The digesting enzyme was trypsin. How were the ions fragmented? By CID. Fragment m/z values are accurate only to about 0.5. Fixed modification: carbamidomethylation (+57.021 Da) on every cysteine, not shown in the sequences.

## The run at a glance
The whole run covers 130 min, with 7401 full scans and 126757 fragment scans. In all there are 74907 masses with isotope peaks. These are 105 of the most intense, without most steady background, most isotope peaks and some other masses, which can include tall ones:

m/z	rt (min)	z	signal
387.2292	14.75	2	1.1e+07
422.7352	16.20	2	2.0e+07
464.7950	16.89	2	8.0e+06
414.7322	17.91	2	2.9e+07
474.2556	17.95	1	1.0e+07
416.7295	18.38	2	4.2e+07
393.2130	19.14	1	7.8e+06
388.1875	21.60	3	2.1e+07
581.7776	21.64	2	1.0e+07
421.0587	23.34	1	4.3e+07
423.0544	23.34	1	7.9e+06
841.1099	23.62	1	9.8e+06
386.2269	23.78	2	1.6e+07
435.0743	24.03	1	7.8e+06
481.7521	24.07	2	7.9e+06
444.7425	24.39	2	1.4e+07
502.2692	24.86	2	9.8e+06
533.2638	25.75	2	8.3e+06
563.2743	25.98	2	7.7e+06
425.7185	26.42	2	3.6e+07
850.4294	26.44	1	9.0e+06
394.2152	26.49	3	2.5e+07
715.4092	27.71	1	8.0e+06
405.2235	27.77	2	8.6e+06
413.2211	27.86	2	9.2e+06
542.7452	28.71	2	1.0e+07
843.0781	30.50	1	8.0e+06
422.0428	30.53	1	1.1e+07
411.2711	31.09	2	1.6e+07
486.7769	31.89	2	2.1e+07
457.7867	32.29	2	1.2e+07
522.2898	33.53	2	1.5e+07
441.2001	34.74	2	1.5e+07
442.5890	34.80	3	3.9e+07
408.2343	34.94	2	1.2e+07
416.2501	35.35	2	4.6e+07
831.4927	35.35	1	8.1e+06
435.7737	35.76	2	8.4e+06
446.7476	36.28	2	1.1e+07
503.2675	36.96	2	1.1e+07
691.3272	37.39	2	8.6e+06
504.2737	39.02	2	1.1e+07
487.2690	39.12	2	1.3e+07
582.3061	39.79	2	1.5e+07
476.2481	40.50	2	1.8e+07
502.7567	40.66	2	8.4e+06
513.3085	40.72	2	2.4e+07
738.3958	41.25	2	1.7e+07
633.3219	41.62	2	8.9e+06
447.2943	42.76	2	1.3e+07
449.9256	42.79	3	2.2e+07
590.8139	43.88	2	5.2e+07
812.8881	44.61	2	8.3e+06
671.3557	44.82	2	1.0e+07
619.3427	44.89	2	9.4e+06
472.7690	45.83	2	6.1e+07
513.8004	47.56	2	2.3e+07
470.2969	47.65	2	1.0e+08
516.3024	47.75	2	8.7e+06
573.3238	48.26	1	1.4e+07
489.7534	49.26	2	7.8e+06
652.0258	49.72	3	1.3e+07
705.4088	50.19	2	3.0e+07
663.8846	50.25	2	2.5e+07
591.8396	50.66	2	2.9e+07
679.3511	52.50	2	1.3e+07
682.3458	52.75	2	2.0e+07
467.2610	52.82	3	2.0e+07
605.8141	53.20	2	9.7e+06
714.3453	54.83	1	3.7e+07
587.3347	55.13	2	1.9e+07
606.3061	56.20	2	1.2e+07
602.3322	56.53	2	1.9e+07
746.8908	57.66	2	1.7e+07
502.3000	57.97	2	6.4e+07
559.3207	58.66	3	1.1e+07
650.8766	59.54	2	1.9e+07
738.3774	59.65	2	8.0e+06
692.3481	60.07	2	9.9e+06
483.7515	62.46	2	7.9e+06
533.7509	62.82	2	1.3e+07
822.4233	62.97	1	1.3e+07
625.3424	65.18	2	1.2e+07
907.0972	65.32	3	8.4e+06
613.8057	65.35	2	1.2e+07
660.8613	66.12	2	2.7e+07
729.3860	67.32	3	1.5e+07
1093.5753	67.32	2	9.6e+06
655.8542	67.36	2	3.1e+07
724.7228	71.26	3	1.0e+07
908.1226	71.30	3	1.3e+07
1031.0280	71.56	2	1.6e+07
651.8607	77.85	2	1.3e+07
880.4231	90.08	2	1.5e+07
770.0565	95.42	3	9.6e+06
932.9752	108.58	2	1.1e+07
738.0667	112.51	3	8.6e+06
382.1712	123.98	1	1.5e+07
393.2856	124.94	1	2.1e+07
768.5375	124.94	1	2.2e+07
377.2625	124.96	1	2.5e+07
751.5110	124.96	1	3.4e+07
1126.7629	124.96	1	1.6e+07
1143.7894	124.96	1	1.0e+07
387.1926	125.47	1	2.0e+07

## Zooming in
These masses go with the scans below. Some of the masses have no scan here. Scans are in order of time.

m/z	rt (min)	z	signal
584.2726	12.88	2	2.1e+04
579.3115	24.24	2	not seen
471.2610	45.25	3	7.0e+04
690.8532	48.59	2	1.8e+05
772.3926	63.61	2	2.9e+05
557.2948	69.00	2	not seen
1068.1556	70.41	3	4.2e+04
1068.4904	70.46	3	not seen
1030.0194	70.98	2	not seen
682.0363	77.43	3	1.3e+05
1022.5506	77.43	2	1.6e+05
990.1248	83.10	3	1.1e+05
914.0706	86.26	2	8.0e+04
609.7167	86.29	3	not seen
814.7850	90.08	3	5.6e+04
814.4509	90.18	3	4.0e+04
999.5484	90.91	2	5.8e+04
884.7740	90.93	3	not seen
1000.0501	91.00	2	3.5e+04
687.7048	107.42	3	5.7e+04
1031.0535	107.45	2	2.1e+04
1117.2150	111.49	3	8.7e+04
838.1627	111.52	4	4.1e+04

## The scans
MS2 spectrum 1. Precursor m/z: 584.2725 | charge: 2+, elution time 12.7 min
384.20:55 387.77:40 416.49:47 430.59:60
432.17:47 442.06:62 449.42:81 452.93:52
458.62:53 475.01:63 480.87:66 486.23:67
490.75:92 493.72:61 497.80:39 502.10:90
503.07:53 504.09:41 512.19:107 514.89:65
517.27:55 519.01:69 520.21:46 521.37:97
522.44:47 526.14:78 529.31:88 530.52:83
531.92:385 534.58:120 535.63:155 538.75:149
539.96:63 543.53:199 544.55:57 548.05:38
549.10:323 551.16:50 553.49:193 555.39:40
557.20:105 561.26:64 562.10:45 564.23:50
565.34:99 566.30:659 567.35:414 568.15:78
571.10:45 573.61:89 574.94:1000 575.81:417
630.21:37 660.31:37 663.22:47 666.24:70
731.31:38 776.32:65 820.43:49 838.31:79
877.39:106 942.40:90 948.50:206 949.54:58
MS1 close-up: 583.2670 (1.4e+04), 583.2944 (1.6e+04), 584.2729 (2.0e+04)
Shortlist:
#1 KPPGGNDGPGAGGS, 0.99
Peak identities:
y7	502.10
b13++	531.92
b6	551.16
parent-H2O++	574.94
b7	666.24
y9	731.31
b9	820.43
b10	877.39
y12	942.40
b11	948.50
b11 iso1	949.54

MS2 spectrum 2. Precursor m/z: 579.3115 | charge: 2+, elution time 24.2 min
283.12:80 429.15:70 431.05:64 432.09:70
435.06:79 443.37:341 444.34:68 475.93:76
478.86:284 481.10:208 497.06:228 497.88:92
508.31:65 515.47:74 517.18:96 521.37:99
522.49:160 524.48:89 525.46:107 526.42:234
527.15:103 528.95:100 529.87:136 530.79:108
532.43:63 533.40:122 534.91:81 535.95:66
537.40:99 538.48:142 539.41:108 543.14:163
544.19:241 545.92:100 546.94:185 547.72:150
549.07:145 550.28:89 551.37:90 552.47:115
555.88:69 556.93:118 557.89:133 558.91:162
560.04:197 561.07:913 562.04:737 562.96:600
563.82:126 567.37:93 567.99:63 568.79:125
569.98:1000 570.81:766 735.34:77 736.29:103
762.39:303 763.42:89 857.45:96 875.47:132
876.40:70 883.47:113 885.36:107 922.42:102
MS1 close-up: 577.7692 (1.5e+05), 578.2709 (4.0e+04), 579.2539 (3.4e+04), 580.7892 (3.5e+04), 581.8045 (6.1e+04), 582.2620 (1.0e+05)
Shortlist:
#1 NPALTTTNPTK, 0.98
Peak identities:
b3	283.12
y8-H2O++	429.15
b5	497.06
b5 iso1	497.88
y10++	522.49
y5-NH3	543.14
y5	560.04
parent-H2O++	569.98
y7	762.39
y7 iso1	763.42
y8	875.47
y8 iso1	876.40

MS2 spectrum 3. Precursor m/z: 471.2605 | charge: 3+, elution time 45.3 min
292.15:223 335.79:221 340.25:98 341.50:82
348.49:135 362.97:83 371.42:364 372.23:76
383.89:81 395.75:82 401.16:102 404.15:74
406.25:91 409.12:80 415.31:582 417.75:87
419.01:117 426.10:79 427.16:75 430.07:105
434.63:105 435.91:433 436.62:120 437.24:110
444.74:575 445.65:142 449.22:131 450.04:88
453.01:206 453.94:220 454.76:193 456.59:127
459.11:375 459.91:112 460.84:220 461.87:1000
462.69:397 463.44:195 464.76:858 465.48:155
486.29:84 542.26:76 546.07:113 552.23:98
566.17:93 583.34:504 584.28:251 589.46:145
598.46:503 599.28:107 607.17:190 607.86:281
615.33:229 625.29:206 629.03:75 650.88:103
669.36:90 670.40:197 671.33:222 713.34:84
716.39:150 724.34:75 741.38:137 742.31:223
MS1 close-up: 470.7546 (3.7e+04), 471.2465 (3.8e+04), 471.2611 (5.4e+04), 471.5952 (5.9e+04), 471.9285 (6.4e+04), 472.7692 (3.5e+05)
Shortlist:
#1 VVETIEASPPEIK, 0.99
Peak identities:
y6++	335.79
y7++	371.42
b8++	415.31
y8++	435.91
parent-H2O+++	465.48
y4	486.29
b5	542.26
y5	583.34
y5 iso1	584.28
y6	670.40
b6	671.33
y7	741.38
b7	742.31

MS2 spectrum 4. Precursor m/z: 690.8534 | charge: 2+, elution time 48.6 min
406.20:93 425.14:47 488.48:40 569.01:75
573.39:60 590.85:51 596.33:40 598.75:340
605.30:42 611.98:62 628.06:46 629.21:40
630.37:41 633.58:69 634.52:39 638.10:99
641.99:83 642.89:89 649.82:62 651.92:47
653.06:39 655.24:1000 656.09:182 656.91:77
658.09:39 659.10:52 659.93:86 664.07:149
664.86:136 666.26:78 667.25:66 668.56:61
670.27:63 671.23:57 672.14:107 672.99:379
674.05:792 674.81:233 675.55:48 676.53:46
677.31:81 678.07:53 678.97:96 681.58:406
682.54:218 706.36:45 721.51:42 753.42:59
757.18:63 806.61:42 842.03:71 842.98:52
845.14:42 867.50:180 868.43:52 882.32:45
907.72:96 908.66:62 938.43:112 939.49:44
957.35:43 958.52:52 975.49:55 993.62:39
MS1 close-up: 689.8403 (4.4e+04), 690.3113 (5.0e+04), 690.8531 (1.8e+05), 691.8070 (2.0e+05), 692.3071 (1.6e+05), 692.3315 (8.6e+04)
Shortlist:
#1 EAELANSFIGTTK, 0.99
Peak identities:
y4	406.20
b4-H2O	425.14
y6	666.26
parent-H2O++	681.58
y7	753.42
y8	867.50
y8 iso1	868.43
y9	938.43
y9 iso1	939.49
b9-H2O	957.35
b9	975.49

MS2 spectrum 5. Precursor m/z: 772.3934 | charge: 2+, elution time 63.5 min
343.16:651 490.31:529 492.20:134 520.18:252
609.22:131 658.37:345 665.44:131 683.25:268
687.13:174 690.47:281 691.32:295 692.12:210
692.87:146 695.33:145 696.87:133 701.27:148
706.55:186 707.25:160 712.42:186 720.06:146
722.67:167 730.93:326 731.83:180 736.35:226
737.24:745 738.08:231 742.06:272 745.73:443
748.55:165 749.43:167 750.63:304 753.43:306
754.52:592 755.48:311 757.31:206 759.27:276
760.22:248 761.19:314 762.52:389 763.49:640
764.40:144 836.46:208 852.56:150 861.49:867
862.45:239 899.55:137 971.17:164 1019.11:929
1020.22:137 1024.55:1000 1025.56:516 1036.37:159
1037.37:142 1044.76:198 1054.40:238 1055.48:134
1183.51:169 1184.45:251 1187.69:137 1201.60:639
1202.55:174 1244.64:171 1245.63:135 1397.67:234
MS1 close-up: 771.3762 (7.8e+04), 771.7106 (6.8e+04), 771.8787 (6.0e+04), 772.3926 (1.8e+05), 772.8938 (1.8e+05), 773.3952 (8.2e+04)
Shortlist:
#1 LDAGYYGNSIFPVK, 0.99
Peak identities:
y3	343.16
y4	490.31
a5	492.20
b5	520.18
y12++	658.37
b6	683.25
y6	690.47
parent-H2O++	763.49
b8-H2O	836.46
y8	861.49
y8 iso1	862.45
y9	1024.55
y9 iso1	1025.56
b10	1054.40
b10 iso1	1055.48
b11-H2O	1183.51
b11-NH3	1184.45
y10	1187.69
b11	1201.60
b11 iso1	1202.55
y11	1244.64
y11 iso1	1245.63
b13	1397.67

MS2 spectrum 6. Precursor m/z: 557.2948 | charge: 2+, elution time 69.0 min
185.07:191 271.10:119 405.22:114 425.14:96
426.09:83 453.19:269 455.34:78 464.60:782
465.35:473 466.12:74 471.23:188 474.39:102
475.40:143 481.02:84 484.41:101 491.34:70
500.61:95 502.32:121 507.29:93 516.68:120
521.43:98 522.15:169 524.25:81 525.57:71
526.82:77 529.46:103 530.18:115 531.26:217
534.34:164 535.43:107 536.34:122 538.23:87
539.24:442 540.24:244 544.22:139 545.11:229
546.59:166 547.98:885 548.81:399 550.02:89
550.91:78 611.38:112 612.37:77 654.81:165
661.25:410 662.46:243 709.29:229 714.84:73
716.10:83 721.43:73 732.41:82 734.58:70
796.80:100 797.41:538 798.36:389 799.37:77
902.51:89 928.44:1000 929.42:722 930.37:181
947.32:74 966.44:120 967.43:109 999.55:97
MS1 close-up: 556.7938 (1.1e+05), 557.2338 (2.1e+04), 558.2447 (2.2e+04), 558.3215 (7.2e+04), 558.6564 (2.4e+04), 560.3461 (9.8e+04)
Shortlist:
#1 LAMGEFFGIK picked at isotope +1, 0.99
Peak identities:
b2	185.07
y8++ or y4	464.60
y9-H2O++	491.34
b5	502.32
parent-H2O++	547.98
y5	611.38
y7	797.41
y8	928.44
y8 iso1	929.42
b9	966.44
y9	999.55

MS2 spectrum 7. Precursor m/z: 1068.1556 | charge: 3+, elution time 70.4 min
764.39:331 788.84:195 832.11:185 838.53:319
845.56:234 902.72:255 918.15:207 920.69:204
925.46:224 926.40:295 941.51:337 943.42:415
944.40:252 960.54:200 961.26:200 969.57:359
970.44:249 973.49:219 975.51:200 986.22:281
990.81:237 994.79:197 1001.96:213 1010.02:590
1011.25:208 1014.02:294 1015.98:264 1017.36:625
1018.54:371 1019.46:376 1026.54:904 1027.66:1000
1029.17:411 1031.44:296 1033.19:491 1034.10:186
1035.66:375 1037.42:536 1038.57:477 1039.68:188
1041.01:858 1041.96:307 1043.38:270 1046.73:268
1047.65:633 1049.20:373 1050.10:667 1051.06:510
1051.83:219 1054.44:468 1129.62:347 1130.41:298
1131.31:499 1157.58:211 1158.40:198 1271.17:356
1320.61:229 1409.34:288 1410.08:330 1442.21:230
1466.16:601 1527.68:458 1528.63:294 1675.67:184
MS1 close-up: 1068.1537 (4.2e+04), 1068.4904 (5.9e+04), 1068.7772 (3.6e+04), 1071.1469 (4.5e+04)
Shortlist:
#1 RYPNAEIVWCQEEPMNMGAYTYINPR, 0.90
Peak identities:
y13++	764.39
b13++	838.53
b8-H2O	925.46
y7	926.40
b8	943.42
b8 iso1	944.40
y17++	1037.42
y9	1054.44
b9	1129.62
b21++	1271.17
b23++	1409.34
y24++	1442.21
b24++	1466.16
y13	1527.68
b13	1675.67

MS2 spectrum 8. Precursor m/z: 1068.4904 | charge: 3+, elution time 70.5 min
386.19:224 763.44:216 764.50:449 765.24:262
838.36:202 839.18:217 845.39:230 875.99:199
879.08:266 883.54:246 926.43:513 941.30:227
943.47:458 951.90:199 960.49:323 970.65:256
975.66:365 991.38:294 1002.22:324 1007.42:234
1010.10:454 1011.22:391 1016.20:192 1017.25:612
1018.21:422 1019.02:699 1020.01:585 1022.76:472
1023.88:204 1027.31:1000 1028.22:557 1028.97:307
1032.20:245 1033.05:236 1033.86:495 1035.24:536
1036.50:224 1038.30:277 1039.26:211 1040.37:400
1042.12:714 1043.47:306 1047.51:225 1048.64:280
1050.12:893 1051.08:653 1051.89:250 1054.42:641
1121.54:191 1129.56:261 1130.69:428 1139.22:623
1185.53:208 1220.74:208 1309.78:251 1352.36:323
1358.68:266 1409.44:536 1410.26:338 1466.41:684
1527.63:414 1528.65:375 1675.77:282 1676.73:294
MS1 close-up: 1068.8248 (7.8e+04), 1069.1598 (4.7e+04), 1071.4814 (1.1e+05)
Shortlist:
#1 RYPNAEIVWCQEEPMNMGAYTYINPR picked at isotope +1, 0.90
Peak identities:
y3	386.19
y6	763.44
y13++	764.50
b13++	838.36
y7	926.43
b8	943.47
y9-H2O	1036.50
y9	1054.42
y18-H2O++	1121.54
b9	1129.56
y18++	1130.69
b19++	1139.22
y10	1185.53
b20++	1220.74
b22++	1352.36
b23++	1409.44
b24++	1466.41
y13	1527.63
y13 iso1	1528.65
b13	1675.77
b13 iso1	1676.73

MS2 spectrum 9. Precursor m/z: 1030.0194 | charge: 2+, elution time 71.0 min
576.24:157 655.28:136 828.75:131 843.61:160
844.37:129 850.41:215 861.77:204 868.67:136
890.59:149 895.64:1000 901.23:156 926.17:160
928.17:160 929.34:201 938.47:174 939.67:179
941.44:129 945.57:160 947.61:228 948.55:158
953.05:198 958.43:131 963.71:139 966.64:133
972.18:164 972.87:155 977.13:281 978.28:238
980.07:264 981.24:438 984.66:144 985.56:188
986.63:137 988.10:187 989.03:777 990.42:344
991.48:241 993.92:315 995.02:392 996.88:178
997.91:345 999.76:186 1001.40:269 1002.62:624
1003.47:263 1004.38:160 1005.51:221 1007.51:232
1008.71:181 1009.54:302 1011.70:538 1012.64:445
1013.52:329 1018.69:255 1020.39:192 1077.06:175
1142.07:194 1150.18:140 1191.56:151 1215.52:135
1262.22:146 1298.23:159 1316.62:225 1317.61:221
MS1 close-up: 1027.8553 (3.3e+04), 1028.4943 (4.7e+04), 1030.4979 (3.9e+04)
Shortlist:
#1 GVLPNYVTYNALVQGYCK, 0.90
Peak identities:
y5	655.28
y7-NH3	850.41
y15++	895.64
y8	938.47
b9	1007.51
b9 iso1	1008.71
y10	1215.52
y11	1316.62
y11 iso1	1317.61

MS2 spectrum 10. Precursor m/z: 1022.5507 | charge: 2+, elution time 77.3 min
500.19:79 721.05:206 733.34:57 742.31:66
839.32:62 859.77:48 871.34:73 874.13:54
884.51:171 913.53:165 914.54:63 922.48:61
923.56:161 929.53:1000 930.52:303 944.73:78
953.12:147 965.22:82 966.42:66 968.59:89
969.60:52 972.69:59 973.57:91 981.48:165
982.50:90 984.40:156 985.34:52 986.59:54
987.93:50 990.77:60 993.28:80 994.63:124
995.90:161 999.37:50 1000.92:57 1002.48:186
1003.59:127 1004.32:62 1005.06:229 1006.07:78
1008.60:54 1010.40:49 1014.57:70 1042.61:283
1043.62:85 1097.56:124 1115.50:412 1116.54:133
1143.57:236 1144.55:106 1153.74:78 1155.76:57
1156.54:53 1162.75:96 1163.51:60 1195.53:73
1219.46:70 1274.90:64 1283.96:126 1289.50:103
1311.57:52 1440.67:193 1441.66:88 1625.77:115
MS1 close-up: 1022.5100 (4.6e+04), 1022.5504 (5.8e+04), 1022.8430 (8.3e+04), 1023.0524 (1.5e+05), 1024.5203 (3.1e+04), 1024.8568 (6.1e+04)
Shortlist:
#1 EFPVTEDALLPVGTTISVR, 0.90
Peak identities:
y7	733.34
b8-H2O	871.34
y17++	884.51
y9	929.53
y9 iso1	930.52
b9-H2O	984.40
b9-H2O iso1	985.34
b9	1002.48
b9 iso1	1003.59
y10	1042.61
y10 iso1	1043.62
b10-H2O	1097.56
b10	1115.50
b10 iso1	1116.54
y11	1155.76
b12	1311.57

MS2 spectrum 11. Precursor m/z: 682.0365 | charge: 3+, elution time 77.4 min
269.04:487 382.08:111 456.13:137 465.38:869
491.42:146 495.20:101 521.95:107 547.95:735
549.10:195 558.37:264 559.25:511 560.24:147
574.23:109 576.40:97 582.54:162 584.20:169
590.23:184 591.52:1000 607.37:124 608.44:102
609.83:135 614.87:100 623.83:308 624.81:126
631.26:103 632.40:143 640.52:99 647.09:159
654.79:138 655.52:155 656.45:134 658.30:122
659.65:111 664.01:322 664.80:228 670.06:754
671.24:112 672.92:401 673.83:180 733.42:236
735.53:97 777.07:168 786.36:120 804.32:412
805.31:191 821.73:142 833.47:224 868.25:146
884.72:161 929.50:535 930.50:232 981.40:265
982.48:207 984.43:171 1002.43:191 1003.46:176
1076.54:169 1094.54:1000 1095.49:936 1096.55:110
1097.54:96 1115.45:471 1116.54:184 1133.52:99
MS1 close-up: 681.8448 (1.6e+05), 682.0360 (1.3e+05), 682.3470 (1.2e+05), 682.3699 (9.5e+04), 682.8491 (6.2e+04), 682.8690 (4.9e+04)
Same neutral mass as scan 10, at another charge and at about the same time. The peaks in common include that scan's b9, b10, y7, y9 and y17++.
Shortlist:
#1 EFPVTEDALLPVGTTISVR, 0.90
Peak identities:
y9++	465.38
y10++	521.95
b10++ or y5-NH3	558.37
b5	574.23
y6-H2O	658.30
y7	733.42
b14++	735.53
y15++ or b15++	786.36
y17++	884.72
y9	929.50
y9 iso1	930.50
b9	1002.43
b10	1115.45
b10 iso1	1116.54

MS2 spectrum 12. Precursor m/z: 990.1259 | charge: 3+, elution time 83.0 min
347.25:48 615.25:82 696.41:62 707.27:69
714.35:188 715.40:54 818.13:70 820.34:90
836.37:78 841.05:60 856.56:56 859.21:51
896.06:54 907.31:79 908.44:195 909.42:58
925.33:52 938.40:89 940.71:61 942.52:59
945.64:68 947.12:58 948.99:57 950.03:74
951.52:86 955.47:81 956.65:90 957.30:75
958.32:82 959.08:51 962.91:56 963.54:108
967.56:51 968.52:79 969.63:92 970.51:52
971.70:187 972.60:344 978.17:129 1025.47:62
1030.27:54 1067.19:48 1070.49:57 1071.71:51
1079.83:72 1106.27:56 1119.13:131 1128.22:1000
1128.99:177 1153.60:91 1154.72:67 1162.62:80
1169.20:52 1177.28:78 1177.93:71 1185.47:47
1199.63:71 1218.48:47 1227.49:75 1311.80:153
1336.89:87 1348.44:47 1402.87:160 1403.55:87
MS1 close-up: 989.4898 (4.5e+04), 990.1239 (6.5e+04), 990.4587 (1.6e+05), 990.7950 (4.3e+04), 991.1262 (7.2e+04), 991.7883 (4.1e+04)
Shortlist:
#1 VISSEVVPDVQPAMDAMEYAECEATVK, 0.90
Peak identities:
y3	347.25
b6	615.25
b7-H2O	696.41
y6	707.27
b7	714.35
b7 iso1	715.40
b16++	820.34
y7	836.37
y8	907.31
y16++ or b9-H2O	908.44
b18++	950.03
y17-H2O++	963.54
y17++	972.60
b10	1025.47
b20++	1067.19
y20-H2O++	1119.13
y20++	1128.22
b11	1153.60
b11 iso1	1154.72
y10	1199.63
b24++	1311.80
b26-H2O++	1402.87

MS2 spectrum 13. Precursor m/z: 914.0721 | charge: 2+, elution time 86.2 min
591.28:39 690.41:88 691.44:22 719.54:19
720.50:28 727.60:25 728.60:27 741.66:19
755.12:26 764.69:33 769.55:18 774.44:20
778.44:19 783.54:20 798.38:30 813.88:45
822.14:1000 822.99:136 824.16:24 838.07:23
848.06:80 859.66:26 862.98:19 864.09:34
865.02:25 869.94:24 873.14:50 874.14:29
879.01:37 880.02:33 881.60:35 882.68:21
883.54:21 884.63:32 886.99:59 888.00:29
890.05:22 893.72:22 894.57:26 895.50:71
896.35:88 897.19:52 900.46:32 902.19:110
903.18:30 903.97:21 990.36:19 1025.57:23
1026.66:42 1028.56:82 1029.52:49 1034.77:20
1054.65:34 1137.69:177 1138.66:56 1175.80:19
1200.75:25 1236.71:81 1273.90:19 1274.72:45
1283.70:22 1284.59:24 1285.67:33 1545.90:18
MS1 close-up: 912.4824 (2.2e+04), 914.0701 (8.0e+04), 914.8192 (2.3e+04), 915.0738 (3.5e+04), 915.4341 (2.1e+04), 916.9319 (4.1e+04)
Shortlist:
#1 IAPPLVVPLPTGELLLGK, 0.90
Peak identities:
b6	591.28
b7	690.41
b7 iso1	691.44
y16++	822.14
b9	900.46
y11	1137.69
y11 iso1	1138.66
y12	1236.71
b13	1284.59

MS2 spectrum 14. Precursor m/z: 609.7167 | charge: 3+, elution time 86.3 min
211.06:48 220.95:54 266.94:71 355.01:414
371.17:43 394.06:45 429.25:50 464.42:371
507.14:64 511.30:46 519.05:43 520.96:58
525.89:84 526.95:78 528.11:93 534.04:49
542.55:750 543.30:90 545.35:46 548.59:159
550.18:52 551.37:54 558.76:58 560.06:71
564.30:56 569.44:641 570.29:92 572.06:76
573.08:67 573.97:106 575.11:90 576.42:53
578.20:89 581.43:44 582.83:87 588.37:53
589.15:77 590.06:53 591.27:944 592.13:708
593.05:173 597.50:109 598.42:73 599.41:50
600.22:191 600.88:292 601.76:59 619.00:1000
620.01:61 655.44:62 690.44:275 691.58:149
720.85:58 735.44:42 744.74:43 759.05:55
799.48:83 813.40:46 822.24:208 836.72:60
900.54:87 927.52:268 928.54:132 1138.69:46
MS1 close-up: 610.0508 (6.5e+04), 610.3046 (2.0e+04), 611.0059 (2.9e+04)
The same neutral mass as scan 13, at another charge and at about the same time. Shared peaks include scan 13's b6, b7, b9 and y16++.
Shortlist:
#1 IAPPLVVPLPTGELLLGK, 0.90
Peak identities:
y9++	464.42
y10++	520.96
y5	543.30
y11++	569.44
b12++	578.20
b6	591.27
y12++	619.00
y6-NH3	655.44
b7	690.44
b7 iso1	691.58
y16++	822.24
b9	900.54
y9	927.52
y9 iso1	928.54

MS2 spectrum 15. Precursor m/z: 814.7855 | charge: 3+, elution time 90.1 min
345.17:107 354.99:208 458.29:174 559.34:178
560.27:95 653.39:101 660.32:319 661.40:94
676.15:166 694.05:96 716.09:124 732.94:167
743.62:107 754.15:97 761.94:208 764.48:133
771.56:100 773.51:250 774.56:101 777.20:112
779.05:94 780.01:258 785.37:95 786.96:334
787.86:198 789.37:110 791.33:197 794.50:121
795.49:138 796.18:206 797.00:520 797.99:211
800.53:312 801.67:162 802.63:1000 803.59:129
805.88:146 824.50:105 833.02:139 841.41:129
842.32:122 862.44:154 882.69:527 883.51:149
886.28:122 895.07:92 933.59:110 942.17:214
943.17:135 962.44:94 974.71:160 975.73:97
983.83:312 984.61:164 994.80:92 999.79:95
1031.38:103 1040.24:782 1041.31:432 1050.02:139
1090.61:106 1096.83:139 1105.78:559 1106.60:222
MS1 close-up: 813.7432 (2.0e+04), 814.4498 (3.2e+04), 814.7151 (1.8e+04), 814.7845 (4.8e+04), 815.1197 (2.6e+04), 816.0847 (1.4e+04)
Shortlist:
#1 ILAQQVTSPVQWETTVTTLLGR picked at isotope +1, 0.90
Peak identities:
y3	345.17
y4	458.29
y5	559.34
b6	653.39
y6	660.32
y6 iso1	661.40
b14++	791.33
b8	841.41
b16-H2O++	882.69
y16++	895.07
b17++	942.17
b18-H2O++	983.83
b19-H2O++	1040.24
y10	1090.61
b20++	1105.78

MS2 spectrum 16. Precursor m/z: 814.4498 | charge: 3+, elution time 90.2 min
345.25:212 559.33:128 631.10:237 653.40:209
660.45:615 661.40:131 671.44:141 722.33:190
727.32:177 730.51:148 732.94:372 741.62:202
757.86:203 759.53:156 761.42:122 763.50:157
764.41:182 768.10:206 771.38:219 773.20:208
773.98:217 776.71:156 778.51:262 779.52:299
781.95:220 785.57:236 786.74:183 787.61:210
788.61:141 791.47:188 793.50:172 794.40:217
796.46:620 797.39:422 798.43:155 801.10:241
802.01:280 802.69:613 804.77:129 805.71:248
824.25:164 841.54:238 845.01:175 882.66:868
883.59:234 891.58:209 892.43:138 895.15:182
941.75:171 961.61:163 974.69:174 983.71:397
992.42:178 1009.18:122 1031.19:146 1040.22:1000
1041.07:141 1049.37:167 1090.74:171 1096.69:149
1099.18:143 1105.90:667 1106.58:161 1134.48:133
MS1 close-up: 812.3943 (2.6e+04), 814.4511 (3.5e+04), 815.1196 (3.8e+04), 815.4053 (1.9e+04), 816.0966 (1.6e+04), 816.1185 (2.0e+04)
Shortlist:
#1 ILAQQVTSPVQWETTVTTLLGR, 0.90
Peak identities:
y3	345.25
y5	559.33
b6	653.40
y6	660.45
y6 iso1	661.40
y7	759.53
b14++	791.47
y14++	801.10
b8	841.54
b16-H2O++	882.66
b16++	891.58
y16++	895.15
y9	961.61
b18-H2O++	983.71
b19-H2O++	1040.22
b19++	1049.37
y10	1090.74
b20++	1105.90
b21++	1134.48

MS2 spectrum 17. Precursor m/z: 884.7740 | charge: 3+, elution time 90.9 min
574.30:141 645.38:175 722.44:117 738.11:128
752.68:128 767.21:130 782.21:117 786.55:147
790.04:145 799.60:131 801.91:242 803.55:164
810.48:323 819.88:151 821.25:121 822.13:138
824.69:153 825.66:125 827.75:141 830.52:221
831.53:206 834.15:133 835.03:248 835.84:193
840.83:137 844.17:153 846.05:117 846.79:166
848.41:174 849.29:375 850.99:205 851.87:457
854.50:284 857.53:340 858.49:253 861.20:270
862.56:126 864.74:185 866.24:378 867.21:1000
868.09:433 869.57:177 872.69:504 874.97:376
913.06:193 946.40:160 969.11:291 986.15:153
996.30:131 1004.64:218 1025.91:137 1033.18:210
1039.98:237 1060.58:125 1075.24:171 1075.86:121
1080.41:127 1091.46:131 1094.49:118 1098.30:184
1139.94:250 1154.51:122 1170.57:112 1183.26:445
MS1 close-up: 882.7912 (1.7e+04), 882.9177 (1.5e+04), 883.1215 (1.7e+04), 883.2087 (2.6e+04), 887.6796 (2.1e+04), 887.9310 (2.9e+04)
Shortlist:
#1 EAYATILHSASEYVCGAIAAAQSIR, 0.50
#2 another sequence or form, 0.50
Peak identities:
y5	574.30
y6	645.38
y16++	834.15
b15++	848.41
b18++	969.11
b19++	1004.64
b20++	1039.98
b21++	1075.86
b23++	1183.26

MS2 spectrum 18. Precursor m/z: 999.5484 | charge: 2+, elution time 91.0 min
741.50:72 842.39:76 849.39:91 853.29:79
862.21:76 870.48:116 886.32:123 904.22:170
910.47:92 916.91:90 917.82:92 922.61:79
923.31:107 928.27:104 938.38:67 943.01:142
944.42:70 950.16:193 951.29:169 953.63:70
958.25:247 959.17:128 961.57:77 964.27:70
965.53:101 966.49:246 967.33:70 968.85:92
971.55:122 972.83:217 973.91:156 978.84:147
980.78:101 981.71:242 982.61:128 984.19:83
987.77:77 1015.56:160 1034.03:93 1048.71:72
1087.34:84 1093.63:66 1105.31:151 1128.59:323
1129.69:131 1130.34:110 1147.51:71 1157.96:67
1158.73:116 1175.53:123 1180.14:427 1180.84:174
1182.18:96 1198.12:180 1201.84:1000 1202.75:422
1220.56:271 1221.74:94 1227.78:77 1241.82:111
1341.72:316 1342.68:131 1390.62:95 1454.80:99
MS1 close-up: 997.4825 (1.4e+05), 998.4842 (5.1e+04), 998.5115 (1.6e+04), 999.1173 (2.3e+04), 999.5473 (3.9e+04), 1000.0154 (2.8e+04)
Shortlist:
#1 LPFGEINVLEENLELIR, 0.99
Peak identities:
a8	842.39
b8-NH3	853.29
b8	870.48
y7	886.32
y16++	943.01
b9-H2O	965.53
b9-NH3	966.49
b9-NH3 iso1	967.33
y8	1015.56
y9	1128.59
y9 iso1	1129.69
y10	1227.78
b11	1241.82
y11	1341.72
y11 iso1	1342.68
y12	1454.80

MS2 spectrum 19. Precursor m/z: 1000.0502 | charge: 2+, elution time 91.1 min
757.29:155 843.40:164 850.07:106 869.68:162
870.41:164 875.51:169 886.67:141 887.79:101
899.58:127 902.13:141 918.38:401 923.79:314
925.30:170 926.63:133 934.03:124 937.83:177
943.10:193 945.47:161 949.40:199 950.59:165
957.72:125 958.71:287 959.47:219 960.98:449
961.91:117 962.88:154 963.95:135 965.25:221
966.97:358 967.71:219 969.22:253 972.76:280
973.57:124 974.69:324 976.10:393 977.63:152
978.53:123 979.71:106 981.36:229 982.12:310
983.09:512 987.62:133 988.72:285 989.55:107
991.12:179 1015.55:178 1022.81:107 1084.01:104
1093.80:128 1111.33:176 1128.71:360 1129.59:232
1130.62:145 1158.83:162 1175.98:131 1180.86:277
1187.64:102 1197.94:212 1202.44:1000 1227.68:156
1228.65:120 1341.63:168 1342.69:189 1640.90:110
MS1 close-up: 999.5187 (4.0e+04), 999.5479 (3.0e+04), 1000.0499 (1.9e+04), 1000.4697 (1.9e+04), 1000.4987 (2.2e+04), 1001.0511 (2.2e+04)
Shortlist:
#1 LPFGEINVLEENLELIR picked at isotope +1, 0.99
Peak identities:
y6	757.29
b8	870.41
y7	886.67
y7 iso1	887.79
y16++	943.10
y8	1015.55
y9	1128.71
y9 iso1	1129.59
y10	1227.68
y10 iso1	1228.65
y11	1341.63
y14	1640.90

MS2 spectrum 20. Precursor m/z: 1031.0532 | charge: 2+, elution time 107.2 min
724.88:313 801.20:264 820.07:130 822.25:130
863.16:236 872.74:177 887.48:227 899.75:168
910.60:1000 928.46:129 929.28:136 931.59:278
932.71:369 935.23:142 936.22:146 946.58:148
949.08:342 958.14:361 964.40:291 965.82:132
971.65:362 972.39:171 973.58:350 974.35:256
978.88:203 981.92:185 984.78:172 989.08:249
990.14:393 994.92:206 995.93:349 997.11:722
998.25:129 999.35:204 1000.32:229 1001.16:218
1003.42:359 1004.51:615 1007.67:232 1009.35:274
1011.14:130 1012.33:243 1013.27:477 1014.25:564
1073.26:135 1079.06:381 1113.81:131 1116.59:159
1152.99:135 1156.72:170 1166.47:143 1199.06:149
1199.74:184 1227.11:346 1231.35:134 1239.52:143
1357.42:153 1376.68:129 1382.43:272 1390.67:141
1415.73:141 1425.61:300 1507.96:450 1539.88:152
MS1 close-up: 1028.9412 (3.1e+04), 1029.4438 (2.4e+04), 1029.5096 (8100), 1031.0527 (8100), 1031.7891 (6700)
Shortlist:
#1 LQPAIIFIDEVDSFLGQR, 0.90
Peak identities:
y7	822.25
y16++	910.60
b11	1239.52
y12	1425.61

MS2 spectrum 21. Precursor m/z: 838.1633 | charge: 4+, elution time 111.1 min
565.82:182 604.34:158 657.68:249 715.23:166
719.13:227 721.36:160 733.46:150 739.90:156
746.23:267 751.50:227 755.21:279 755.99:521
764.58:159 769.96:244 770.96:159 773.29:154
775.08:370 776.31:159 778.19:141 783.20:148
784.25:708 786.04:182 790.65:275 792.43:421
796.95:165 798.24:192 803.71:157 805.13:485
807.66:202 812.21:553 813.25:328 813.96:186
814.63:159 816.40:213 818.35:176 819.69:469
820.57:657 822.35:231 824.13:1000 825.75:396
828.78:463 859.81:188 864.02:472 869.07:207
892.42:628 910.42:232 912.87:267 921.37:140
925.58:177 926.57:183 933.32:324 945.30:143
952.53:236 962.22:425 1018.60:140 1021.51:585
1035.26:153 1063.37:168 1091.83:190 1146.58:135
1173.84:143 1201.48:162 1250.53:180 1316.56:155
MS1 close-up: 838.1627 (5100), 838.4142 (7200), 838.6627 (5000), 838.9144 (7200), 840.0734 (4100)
Shortlist:
#1 FVDDPQTEGIVLIGEIGGTAEEDAAAFIQESK, 0.90
Peak identities:
y5	604.34
y6	751.50
y16++	812.21
y7	822.35
b16++	864.02
y17++	869.07
b17++	892.42
y18++	933.32
y19++	962.22
y20++	1018.60
b11	1201.48

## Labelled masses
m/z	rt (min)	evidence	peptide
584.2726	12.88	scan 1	KPPGGNDGPGAGGS
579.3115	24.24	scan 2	NPALTTTNPTK
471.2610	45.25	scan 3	VVETIEASPPEIK
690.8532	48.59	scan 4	EAELANSFIGTTK
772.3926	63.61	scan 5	LDAGYYGNSIFPVK
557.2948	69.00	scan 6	LAMGEFFGIK picked at isotope +1
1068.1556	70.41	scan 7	RYPNAEIVWCQEEPMNMGAYTYINPR
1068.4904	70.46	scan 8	RYPNAEIVWCQEEPMNMGAYTYINPR picked at isotope +1
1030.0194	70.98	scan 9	GVLPNYVTYNALVQGYCK
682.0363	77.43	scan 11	EFPVTEDALLPVGTTISVR
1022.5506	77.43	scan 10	EFPVTEDALLPVGTTISVR
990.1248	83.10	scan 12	VISSEVVPDVQPAMDAMEYAECEATVK
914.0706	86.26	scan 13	IAPPLVVPLPTGELLLGK
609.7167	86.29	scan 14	IAPPLVVPLPTGELLLGK
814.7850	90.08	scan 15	ILAQQVTSPVQWETTVTTLLGR picked at isotope +1
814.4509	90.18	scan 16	ILAQQVTSPVQWETTVTTLLGR
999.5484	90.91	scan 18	LPFGEINVLEENLELIR
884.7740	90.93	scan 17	EAYATILHSASEYVCGAIAAAQSIR (uncertain)
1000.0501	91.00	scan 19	LPFGEINVLEENLELIR picked at isotope +1
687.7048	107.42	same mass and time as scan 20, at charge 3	LQPAIIFIDEVDSFLGQR
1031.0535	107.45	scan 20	LQPAIIFIDEVDSFLGQR
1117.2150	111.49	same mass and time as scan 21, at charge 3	FVDDPQTEGIVLIGEIGGTAEEDAAAFIQESK
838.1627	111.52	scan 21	FVDDPQTEGIVLIGEIGGTAEEDAAAFIQESK